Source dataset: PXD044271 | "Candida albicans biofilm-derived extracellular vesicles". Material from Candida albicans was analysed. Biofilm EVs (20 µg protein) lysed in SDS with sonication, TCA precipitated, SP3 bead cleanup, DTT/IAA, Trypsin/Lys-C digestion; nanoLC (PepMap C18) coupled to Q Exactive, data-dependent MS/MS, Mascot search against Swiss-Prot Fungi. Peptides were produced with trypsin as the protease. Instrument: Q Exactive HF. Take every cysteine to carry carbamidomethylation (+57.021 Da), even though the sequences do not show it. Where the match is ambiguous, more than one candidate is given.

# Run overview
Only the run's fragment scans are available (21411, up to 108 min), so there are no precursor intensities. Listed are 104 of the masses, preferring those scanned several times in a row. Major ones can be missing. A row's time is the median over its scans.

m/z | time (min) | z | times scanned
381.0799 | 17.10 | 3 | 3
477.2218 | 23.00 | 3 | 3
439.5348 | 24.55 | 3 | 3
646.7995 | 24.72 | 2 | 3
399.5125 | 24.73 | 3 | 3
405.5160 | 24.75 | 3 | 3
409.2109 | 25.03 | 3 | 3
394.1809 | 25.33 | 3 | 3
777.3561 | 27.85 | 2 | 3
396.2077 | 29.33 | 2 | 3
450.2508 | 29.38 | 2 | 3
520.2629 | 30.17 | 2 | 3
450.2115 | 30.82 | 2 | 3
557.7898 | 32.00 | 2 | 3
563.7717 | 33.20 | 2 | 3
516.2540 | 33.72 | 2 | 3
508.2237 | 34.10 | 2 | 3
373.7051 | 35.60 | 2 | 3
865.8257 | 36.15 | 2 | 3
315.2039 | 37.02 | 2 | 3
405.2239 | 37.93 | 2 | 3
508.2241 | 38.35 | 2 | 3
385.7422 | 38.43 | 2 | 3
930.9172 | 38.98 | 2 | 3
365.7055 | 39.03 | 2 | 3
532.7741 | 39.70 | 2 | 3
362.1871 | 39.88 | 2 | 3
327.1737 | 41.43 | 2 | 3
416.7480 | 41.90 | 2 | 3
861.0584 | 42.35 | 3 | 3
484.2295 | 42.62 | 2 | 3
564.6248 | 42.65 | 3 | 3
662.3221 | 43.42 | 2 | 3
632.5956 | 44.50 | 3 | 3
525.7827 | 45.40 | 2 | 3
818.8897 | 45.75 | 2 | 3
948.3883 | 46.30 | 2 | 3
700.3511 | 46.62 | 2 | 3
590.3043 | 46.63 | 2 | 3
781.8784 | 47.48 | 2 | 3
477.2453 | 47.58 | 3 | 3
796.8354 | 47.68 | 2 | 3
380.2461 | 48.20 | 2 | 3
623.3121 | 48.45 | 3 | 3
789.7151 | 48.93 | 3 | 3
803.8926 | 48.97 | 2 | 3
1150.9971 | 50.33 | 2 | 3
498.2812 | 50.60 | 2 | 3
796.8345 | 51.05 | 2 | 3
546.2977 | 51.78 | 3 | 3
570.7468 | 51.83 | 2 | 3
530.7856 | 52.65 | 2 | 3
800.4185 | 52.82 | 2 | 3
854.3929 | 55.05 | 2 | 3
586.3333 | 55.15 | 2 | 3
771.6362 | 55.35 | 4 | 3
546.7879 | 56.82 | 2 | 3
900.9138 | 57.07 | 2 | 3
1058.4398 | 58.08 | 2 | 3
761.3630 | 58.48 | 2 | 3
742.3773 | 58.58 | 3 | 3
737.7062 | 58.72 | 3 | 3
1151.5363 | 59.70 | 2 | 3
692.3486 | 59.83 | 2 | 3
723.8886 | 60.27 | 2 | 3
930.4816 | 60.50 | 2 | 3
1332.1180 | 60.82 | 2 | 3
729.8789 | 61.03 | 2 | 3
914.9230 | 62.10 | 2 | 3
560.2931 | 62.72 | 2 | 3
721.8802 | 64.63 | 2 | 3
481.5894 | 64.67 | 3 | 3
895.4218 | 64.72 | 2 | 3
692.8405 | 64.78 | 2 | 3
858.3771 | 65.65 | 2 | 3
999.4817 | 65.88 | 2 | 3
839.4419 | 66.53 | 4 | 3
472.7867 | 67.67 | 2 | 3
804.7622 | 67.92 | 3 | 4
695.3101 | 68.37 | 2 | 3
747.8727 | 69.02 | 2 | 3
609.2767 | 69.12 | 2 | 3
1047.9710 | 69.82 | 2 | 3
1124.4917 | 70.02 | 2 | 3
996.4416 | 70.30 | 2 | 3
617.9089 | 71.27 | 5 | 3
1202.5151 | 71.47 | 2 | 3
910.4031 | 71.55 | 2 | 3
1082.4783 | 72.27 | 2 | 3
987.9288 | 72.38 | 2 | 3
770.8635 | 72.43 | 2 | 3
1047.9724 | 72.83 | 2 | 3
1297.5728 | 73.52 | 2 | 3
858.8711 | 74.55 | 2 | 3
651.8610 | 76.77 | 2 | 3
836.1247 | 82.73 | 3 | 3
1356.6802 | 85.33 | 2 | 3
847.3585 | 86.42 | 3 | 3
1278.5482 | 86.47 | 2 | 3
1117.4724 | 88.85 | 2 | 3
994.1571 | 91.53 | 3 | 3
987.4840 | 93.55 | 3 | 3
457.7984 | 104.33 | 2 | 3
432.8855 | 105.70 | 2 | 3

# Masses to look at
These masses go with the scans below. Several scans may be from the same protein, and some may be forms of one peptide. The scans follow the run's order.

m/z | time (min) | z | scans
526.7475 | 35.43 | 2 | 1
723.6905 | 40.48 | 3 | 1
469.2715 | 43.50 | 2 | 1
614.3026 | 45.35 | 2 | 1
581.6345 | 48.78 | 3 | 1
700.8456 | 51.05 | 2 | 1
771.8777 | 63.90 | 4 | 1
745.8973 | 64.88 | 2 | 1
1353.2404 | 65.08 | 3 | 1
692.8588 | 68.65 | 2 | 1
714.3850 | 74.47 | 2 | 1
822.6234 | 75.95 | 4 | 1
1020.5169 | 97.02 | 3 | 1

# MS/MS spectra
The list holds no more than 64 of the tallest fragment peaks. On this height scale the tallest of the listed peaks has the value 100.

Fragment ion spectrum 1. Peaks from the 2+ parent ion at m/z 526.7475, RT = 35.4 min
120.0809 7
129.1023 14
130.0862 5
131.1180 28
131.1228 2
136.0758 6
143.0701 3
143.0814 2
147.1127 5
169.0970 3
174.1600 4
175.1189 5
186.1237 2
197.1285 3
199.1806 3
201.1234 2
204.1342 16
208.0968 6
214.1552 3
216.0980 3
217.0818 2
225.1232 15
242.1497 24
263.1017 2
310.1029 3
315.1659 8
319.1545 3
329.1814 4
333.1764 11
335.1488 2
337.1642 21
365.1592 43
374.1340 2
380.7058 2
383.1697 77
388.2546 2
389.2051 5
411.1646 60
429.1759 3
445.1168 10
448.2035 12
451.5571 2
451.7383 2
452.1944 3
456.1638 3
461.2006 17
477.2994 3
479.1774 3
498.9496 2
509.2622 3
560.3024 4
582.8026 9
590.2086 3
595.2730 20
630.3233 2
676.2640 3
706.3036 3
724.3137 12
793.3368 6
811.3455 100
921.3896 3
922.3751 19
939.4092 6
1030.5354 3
Fragment ions: {"147.1127": "y1 +K", "204.1342": "y2 +G", "333.1764": "y3 +E", "448.2035": "y4 +D", "595.2730": "y5 +F", "724.3137": "y6 +E", "811.3455": "y7 +S", "939.4092": "y8 +Q", "242.1497": "b2 +LQ", "329.1814": "b3 +S", "129.1023": "y1-H2O", "130.0862": "y1-NH3", "186.1237": "y2-H2O", "315.1659": "y3-H2O", "706.3036": "y6-H2O", "793.3368": "y7-H2O", "921.3896": "y8-H2O", "922.3751": "y8-NH3", "461.2006": "y8-H2O^2", "225.1232": "b2-NH3", "214.1552": "a2", "216.0980": "internal-QS", "217.0818": "internal-SE", "263.1017": "internal-FD", "479.1774": "internal-SEFD", "120.0809": "Imm-F"}
Peptide call: LQSEFDEGK, probability 0.99

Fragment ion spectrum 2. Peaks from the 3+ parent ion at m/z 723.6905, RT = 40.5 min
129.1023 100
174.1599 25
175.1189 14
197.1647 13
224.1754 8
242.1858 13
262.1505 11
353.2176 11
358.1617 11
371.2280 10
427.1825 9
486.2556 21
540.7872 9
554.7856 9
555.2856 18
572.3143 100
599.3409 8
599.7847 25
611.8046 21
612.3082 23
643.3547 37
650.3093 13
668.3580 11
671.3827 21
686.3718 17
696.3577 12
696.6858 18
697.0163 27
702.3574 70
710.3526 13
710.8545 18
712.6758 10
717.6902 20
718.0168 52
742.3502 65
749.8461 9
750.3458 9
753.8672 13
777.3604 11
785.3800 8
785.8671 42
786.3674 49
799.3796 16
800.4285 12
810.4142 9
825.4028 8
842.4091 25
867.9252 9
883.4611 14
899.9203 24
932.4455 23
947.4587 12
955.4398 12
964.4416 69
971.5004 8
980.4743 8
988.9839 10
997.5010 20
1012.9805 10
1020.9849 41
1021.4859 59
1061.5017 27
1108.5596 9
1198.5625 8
Fragment ions: {"175.1189": "y1 +R", "262.1505": "y2 +S", "572.3143": "y5 +PNV", "671.3827": "y6 +V", "800.4285": "y7 +E", "947.4587": "y8 +M(ox)", "1061.5017": "y9 +N", "1198.5625": "y10 +H", "599.7847": "y10^2", "650.3093": "y11^2 +T", "742.3502": "y13^2 +PS", "785.8671": "y14^2 +S", "842.4091": "y15^2 +L", "899.9203": "y16^2 +D", "964.4416": "y17^2 +E", "1020.9849": "y18^2 +L", "242.1858": "b2 +KL", "371.2280": "b3 +E", "486.2556": "b4 +D", "599.3409": "b5 +L", "686.3718": "b6 +S", "971.5004": "b9 +PST", "1108.5596": "b10 +H", "554.7856": "b10^2", "611.8046": "b11^2 +N", "749.8461": "b13^2 +M(ox)E", "799.3796": "b14^2 +V", "555.2856": "y5-NH3", "883.4611": "y8-CH4SO", "997.5010": "y9-CH4SO", "710.3526": "y13-CH4SO^2", "753.8672": "y14-CH4SO^2", "777.3604": "y14-NH3^2", "810.4142": "y15-CH4SO^2", "867.9252": "y16-CH4SO^2", "932.4455": "y17-CH4SO^2", "955.4398": "y17-H2O^2", "988.9839": "y18-CH4SO^2", "224.1754": "b2-H2O", "353.2176": "b3-H2O", "668.3580": "b6-H2O", "702.3574": "p-CH4SO^3", "717.6902": "p-H2O^3", "718.0168": "p-NH3^3", "358.1617": "internal-LED", "612.3082": "b11^2 isotope", "710.8545": "y13-CH4SO^2 isotope", "750.3458": "b13^2 isotope", "786.3674": "y14^2 isotope", "1021.4859": "y18^2 isotope"}
Peptide call: KLEDLSPSTHNM(ox)EVPNVSR, probability 0.99

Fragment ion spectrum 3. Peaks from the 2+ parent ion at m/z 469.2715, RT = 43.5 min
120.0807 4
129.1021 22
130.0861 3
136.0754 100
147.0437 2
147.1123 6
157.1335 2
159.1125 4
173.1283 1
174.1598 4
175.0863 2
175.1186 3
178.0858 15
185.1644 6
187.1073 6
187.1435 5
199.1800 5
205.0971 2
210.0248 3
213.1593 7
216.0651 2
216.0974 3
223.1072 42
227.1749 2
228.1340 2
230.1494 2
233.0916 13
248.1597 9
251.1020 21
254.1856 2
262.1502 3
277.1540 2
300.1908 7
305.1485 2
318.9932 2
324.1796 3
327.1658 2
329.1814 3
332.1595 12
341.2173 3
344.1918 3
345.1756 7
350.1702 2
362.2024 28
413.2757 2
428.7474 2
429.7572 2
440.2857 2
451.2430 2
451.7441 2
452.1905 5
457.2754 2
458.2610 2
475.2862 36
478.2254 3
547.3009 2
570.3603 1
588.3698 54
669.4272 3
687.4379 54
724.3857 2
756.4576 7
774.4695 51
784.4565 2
Fragment ions: {"147.1123": "y1 +K", "248.1597": "y2 +T", "362.2024": "y3 +N", "475.2862": "y4 +I", "588.3698": "y5 +L", "687.4379": "y6 +V", "774.4695": "y7 +S", "251.1020": "b2 +YS", "350.1702": "b3 +V", "129.1021": "y1-H2O", "130.0861": "y1-NH3", "230.1494": "y2-H2O", "344.1918": "y3-H2O", "345.1756": "y3-NH3", "457.2754": "y4-H2O", "458.2610": "y4-NH3", "570.3603": "y5-H2O", "669.4272": "y6-H2O", "756.4576": "y7-H2O", "233.0916": "b2-H2O", "332.1595": "b3-H2O", "223.1072": "a2", "159.1125": "internal-SV-CO", "185.1644": "internal-VL-CO", "187.1073": "internal-SV", "199.1800": "internal-LI-CO", "213.1593": "internal-VL", "216.0974": "internal-NT", "227.1749": "internal-LI", "228.1340": "internal-IN", "300.1908": "internal-SVL", "329.1814": "internal-INT", "341.2173": "internal-LIN", "413.2757": "internal-SVLI", "440.2857": "internal-VLIN", "136.0754": "Imm-Y"}
Peptide call: YSVLINTK, probability 0.99

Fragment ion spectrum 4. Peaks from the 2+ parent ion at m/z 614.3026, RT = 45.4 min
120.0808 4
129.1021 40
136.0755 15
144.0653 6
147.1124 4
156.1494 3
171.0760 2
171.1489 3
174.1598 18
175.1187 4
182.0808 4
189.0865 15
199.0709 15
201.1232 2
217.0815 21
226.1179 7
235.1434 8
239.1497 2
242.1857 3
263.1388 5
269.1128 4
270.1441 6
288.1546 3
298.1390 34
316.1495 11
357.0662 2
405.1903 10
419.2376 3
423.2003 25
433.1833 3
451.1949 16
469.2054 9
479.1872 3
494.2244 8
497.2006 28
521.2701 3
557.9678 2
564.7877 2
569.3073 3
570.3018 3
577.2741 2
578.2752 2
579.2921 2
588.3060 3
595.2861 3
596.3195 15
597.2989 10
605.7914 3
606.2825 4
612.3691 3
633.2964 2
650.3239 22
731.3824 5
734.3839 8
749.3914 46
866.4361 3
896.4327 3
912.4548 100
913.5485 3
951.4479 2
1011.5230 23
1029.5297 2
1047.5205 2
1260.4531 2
Fragment ions: {"182.0808": "y1 +Y", "269.1128": "y2 +S", "494.2244": "y4 +PQ", "650.3239": "y5 +R", "749.3914": "y6 +V", "912.4548": "y7 +Y", "1011.5230": "y8 +V", "217.0815": "b2 +DT", "316.1495": "b3 +V", "578.2752": "b5 +YV", "734.3839": "b6 +R", "633.2964": "y5-NH3", "731.3824": "y6-H2O", "199.0709": "b2-H2O", "298.1390": "b3-H2O", "189.0865": "a2", "288.1546": "a3", "605.7914": "p-NH3^2", "201.1232": "internal-TV", "226.1179": "internal-PQ", "235.1434": "internal-VY-CO", "263.1388": "internal-VY", "419.2376": "internal-YVR", "136.0755": "Imm-Y"}
Peptide call: DTVYVRPQSY, probability 0.99

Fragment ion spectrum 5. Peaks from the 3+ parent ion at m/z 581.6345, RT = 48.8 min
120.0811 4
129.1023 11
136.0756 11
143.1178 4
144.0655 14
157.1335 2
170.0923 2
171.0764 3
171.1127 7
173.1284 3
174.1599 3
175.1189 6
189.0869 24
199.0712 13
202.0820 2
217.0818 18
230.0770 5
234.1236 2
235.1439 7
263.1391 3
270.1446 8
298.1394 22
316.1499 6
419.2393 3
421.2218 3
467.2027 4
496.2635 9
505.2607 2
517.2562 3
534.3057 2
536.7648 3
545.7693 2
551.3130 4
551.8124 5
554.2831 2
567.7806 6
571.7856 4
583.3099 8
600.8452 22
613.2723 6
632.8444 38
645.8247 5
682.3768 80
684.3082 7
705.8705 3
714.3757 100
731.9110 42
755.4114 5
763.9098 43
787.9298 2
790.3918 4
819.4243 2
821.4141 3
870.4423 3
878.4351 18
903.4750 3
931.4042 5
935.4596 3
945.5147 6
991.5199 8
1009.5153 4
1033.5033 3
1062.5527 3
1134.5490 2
Relative to scan 4, the neutral mass is about 515.29 Da heavier. Recurring here: that scan's b2 and b3. Shifted by that mass: that scan's y4 to 1009.5153 (y8 here).
Fragment ions: {"175.1189": "y1 +R", "421.2218": "y3 +VM(ox)", "534.3057": "y4 +I", "1009.5153": "y8", "505.2607": "y8^2", "583.3099": "y9^2 +R", "632.8444": "y10^2 +V", "714.3757": "y11^2 +Y", "763.9098": "y12^2 +V", "217.0818": "b2 +DT", "316.1499": "b3 +V", "945.5147": "y8-CH4SO", "551.3130": "y9-CH4SO^2", "600.8452": "y10-CH4SO^2", "682.3768": "y11-CH4SO^2", "731.9110": "y12-CH4SO^2", "199.0712": "b2-H2O", "298.1394": "b3-H2O", "189.0869": "a2", "235.1439": "internal-VY-CO", "263.1391": "internal-VY", "419.2393": "internal-YVR", "136.0756": "Imm-Y", "551.8124": "y9-CH4SO^2 isotope"}
Peptide call: DTVYVRPQSYIVM(ox)R, probability 0.99

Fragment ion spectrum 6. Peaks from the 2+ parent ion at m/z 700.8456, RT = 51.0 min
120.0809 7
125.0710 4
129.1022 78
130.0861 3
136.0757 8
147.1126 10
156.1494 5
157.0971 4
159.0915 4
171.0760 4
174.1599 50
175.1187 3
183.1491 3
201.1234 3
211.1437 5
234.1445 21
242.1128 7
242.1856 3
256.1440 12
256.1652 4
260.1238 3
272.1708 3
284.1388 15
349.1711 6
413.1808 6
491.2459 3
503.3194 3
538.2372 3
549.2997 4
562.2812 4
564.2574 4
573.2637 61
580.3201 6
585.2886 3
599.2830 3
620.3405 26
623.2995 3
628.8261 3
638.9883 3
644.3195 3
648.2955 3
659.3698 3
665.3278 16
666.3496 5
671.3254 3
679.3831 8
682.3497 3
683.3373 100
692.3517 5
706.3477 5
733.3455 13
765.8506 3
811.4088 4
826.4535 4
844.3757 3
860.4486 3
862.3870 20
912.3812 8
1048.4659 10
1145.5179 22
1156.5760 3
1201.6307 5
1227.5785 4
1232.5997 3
Fragment ions: {"147.1126": "y1 +K", "234.1445": "y2 +S", "349.1711": "y3 +N(deam)", "491.2459": "y5 +AA", "562.2812": "y6 +A", "733.3455": "y8 +GN", "862.3870": "y9 +E", "1048.4659": "y10 +W", "1145.5179": "y11 +P", "573.2637": "y11^2", "157.0971": "b2 +VG", "256.1652": "b3 +V", "130.0861": "y1-NH3", "844.3757": "y9-H2O", "564.2574": "y11-H2O^2", "129.1022": "a2", "256.1440": "internal-PW-CO", "284.1388": "internal-PW", "413.1808": "internal-PWE", "159.0915": "Imm-W"}
Peptide call: VGVPWEGNAAAN(deam)SK, probability 0.99

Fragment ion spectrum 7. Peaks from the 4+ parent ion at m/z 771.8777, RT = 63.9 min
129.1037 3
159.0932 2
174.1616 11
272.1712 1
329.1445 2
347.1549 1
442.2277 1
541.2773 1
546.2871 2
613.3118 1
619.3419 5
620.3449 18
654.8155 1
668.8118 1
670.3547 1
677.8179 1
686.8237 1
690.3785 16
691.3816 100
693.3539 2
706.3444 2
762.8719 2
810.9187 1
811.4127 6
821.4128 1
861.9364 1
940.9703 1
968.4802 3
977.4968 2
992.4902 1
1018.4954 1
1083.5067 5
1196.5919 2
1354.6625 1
Fragment ions: none
Peptide call: unassigned

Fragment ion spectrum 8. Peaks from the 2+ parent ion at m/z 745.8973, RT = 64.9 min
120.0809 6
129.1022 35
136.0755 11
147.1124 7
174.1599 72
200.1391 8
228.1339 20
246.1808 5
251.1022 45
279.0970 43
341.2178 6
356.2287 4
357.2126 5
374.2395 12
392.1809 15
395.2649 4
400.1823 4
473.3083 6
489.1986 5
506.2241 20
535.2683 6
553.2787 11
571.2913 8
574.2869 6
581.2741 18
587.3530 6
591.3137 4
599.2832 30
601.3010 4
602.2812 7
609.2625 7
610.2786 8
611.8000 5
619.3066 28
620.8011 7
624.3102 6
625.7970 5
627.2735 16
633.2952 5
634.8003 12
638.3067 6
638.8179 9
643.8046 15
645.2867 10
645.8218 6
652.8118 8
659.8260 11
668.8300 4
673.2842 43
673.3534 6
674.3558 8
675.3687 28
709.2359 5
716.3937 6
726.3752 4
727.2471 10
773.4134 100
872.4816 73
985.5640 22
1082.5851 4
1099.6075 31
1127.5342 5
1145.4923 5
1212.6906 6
Fragment ions: {"147.1124": "y1 +K", "246.1808": "y2 +V", "374.2395": "y3 +Q", "473.3083": "y4 +V", "587.3530": "y5 +N", "716.3937": "y6 +E", "773.4134": "y7 +G", "872.4816": "y8 +V", "985.5640": "y9 +L", "1099.6075": "y10 +N", "1212.6906": "y11 +L", "279.0970": "b2 +DY", "392.1809": "b3 +L", "506.2241": "b4 +N", "619.3066": "b5 +L", "129.1022": "y1-H2O", "356.2287": "y3-H2O", "357.2126": "y3-NH3", "1082.5851": "y10-NH3", "489.1986": "b4-NH3", "601.3010": "b5-H2O", "602.2812": "b5-NH3", "251.1022": "a2", "591.3137": "a5", "200.1391": "internal-LN-CO", "228.1339": "internal-LN", "341.2178": "internal-LNL", "400.1823": "internal-VGEN", "136.0755": "Imm-Y"}
Peptide call: DYLNLVGENVQVK, probability 0.99

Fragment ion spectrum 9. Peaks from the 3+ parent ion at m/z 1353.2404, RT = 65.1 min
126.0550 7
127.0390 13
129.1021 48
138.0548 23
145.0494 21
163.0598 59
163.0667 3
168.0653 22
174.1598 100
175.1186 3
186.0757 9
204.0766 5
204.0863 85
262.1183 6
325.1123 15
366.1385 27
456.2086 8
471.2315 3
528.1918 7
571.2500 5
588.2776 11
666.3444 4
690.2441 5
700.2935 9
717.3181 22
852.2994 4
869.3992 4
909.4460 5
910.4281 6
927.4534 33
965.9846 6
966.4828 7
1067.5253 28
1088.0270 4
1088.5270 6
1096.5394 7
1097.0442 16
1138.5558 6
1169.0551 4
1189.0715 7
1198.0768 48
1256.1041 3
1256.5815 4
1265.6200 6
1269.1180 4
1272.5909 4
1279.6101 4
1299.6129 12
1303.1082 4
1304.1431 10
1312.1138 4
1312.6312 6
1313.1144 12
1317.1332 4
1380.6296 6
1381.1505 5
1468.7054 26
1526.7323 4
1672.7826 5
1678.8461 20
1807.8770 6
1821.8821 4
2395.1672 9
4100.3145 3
Fragment ions: {"175.1186": "y1 +R", "1265.6200": "y10", "965.9846": "y17^2", "262.1183": "b2 +FN", "588.2776": "b6", "717.3181": "b7 +E", "927.4534": "b9 +PI", "571.2500": "b6-NH3", "700.2935": "b7-NH3", "909.4460": "b9-H2O", "910.4281": "b9-NH3", "138.0548": "HexNAc fragment oxonium", "168.0653": "HexNAc-2H2O oxonium", "186.0757": "HexNAc-H2O oxonium", "204.0863": "HexNAc oxonium", "366.1385": "HexHexNAc oxonium", "528.1918": "Hex2HexNAc oxonium", "1096.5394": "Y0^2", "1198.0768": "Y1^2", "1299.6129": "Y2^2", "2395.1672": "Y1", "456.2086": "internal-PTGAE", "966.4828": "y17^2 isotope", "1097.0442": "Y0^2 isotope"}
Peptide call: FNPTGAEPIPQNFLFN(HexNAc2Hex9)ETR with an M+1 precursor, probability 0.90

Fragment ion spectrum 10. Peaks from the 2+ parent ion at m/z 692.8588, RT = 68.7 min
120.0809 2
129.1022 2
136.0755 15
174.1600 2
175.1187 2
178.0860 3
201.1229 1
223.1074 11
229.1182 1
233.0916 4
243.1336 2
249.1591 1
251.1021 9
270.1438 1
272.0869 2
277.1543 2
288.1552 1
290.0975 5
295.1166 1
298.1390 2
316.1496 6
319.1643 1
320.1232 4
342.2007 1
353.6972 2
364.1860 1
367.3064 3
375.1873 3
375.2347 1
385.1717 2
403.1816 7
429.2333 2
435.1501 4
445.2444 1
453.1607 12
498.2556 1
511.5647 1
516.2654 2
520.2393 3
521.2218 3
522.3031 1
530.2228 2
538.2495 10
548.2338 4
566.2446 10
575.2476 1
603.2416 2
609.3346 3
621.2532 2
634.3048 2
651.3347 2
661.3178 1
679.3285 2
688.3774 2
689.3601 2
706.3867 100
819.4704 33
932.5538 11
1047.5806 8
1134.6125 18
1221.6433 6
Fragment ions: {"175.1187": "y1 +R", "375.2347": "y3 +LS", "522.3031": "y4 +F", "609.3346": "y5 +S", "706.3867": "y6 +P", "353.6972": "y6^2", "819.4704": "y7 +I", "932.5538": "y8 +I", "1047.5806": "y9 +D", "1134.6125": "y10 +S", "1221.6433": "y11 +S", "251.1021": "b2 +YS", "453.1607": "b4 +SD", "566.2446": "b5 +I", "679.3285": "b6 +I", "688.3774": "y6-H2O", "689.3601": "y6-NH3", "233.0916": "b2-H2O", "320.1232": "b3-H2O", "435.1501": "b4-H2O", "548.2338": "b5-H2O", "661.3178": "b6-H2O", "223.1074": "a2", "538.2495": "a5", "651.3347": "a6", "201.1229": "internal-LS", "229.1182": "internal-DI", "272.0869": "internal-SSD-H2O", "290.0975": "internal-SSD", "298.1390": "internal-SDI-H2O", "316.1496": "internal-SDI", "342.2007": "internal-DII", "403.1816": "internal-SSDI", "429.2333": "internal-SDII", "445.2444": "internal-IPSF", "120.0809": "Imm-F", "136.0755": "Imm-Y"}
Peptide call: YSSDIIPSFLSR, probability 0.99

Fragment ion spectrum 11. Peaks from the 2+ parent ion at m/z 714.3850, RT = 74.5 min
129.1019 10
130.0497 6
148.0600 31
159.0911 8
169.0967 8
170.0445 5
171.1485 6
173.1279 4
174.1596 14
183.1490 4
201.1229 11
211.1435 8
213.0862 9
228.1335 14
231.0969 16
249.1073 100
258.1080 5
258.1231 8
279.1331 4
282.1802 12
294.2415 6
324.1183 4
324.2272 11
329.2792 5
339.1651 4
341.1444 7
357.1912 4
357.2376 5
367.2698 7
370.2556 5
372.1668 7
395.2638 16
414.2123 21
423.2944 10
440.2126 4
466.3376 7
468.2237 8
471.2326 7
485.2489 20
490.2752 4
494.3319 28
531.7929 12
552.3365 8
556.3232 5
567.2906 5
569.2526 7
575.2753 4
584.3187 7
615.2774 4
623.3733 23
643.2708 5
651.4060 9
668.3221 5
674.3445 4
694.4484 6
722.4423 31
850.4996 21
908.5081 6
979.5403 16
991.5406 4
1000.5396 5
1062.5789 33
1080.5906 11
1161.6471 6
Fragment ions: {"148.0600": "y1 +E", "249.1073": "y2 +T", "169.0967": "b2 +AP", "282.1802": "b3 +L", "395.2638": "b4 +L", "494.3319": "b5 +V", "623.3733": "b6 +E", "722.4423": "b7 +V", "850.4996": "b8 +Q", "979.5403": "b9 +E", "1080.5906": "b10 +T", "130.0497": "y1-H2O", "231.0969": "y2-H2O", "1062.5789": "b10-H2O", "1161.6471": "b11-H2O", "367.2698": "a4", "466.3376": "a5", "694.4484": "a7", "173.1279": "internal-TV-CO", "183.1490": "internal-PL-CO", "201.1229": "internal-TV", "211.1435": "internal-PL", "228.1335": "internal-VQ", "258.1080": "internal-QE", "324.2272": "internal-PLL", "423.2944": "internal-PLLV", "552.3365": "internal-PLLVE", "651.4060": "internal-PLLVEV"}
Peptide call: APLLVEVQETVTE, probability 0.99

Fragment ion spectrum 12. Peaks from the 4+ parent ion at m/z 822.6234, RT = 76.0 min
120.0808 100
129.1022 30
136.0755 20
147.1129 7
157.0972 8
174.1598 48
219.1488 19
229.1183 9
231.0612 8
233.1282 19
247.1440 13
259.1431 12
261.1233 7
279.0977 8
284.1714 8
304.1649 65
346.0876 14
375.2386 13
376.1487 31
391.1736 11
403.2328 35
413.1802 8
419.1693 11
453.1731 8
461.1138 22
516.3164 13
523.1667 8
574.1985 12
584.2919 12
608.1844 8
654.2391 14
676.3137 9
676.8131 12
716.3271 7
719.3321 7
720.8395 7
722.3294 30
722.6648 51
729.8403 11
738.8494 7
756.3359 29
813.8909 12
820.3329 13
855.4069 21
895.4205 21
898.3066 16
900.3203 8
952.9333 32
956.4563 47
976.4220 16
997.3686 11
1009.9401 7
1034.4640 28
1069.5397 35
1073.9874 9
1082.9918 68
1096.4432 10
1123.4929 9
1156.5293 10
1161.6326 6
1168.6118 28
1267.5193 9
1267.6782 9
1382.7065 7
Fragment ions: {"147.1129": "y1 +K", "284.1714": "y2 +H", "584.2919": "y4 +HY", "756.3359": "y6 +GD", "855.4069": "y7 +V", "956.4563": "y8 +T", "1069.5397": "y9 +L", "1168.6118": "y10 +V", "1267.6782": "y11 +V", "1382.7065": "y12 +D", "813.8909": "y14^2 +DE", "895.4205": "y15^2 +Y", "952.9333": "y16^2 +D", "1034.4640": "y17^2 +Y", "1082.9918": "y18^2 +P", "722.3294": "y18^3", "1156.5293": "y19^2 +F", "157.0972": "b2 +GV", "304.1649": "b3 +F", "403.2328": "b4 +V", "516.3164": "b5 +I", "976.4220": "b9", "1123.4929": "b10 +F", "1073.9874": "y18-H2O^2", "129.1022": "a2", "375.2386": "a4", "219.1488": "internal-VF-CO", "229.1183": "internal-ID", "231.0612": "internal-DD", "233.1282": "internal-PY-CO", "247.1440": "internal-VF", "261.1233": "internal-PY", "279.0977": "internal-YD", "346.0876": "internal-DDD", "376.1487": "internal-PYD", "461.1138": "internal-DDDD", "523.1667": "internal-DYDE", "654.2391": "internal-PYDYD", "120.0808": "Imm-F", "136.0755": "Imm-Y", "722.6648": "y18^3 isotope"}
Peptide call: GVFVIDDDDFPYDYDEDVVLTVGDHYHK, probability 0.99

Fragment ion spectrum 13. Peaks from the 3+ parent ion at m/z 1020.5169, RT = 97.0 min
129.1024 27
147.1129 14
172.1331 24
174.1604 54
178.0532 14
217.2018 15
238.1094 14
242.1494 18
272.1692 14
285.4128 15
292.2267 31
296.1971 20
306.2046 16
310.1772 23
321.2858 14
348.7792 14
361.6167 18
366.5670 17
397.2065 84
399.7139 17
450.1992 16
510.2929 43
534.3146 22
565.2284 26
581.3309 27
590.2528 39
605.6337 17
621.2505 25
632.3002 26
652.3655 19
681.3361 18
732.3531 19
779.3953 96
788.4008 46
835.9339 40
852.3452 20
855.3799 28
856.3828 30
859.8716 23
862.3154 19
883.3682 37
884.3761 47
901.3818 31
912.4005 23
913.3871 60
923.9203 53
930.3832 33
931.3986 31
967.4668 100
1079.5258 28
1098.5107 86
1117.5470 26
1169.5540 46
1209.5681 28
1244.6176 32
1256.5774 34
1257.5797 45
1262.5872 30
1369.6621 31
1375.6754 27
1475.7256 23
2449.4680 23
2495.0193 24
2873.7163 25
Fragment ions: {"147.1129": "y1 +K", "310.1772": "y2 +Y", "397.2065": "y3 +S", "510.2929": "y4 +I", "581.3309": "y5 +A", "652.3655": "y6 +A", "967.4668": "y9 +GEE", "1098.5107": "y10 +M", "1169.5540": "y11 +A", "1256.5774": "y12 +S", "1369.6621": "y13 +I", "242.1494": "b2 +LQ", "1262.5872": "b11", "1375.6754": "b12 +I", "788.4008": "b14^2 +VT", "129.1024": "y1-H2O", "779.3953": "b14-H2O^2", "835.9339": "b15-H2O^2", "1257.5797": "y12 isotope"}
Peptide call: LQSEFDEGKDLIVTIISAMGEEAAISYK with an M+2 precursor, probability 0.99

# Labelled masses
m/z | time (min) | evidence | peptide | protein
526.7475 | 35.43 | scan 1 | LQSEFDEGK | ANB1
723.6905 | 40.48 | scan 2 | KLEDLSPSTHNM(ox)EVPNVSR | ANB1
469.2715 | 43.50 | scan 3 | YSVLINTK | FET34
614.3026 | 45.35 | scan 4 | DTVYVRPQSY | FET34
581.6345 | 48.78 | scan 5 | DTVYVRPQSYIVM(ox)R | FET34
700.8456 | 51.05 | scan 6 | VGVPWEGNAAAN(deam)SK | FET34
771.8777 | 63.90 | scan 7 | unknown | -
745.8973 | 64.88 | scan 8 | DYLNLVGENVQVK | FET34
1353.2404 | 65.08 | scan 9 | FNPTGAEPIPQNFLFN(HexNAc2Hex9)ETR with an M+1 precursor | FET34
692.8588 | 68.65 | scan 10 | YSSDIIPSFLSR | FET34
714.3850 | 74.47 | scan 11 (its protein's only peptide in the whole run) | APLLVEVQETVTE | Uncharacterized protein (A0A1D8PF63) (rests on one peptide)
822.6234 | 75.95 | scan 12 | GVFVIDDDDFPYDYDEDVVLTVGDHYHK | FET34
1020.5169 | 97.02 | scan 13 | LQSEFDEGKDLIVTIISAMGEEAAISYK with an M+2 precursor | ANB1

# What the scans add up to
- Scans 1, 2 and 13: 3 peptides of Eukaryotic translation initiation factor 5A (ANB1, O94083). These scans cover residues 69-87 and 124-151 of its 158 residues.
- Scans 3, 4, 5, 6, 8, 9, 10 and 12: 8 peptides of Ferroxidase (FET34, A0A1D8PPC9). These scans cover residues 138-196, 256-263, 455-468 and 519-545 of its 625 residues.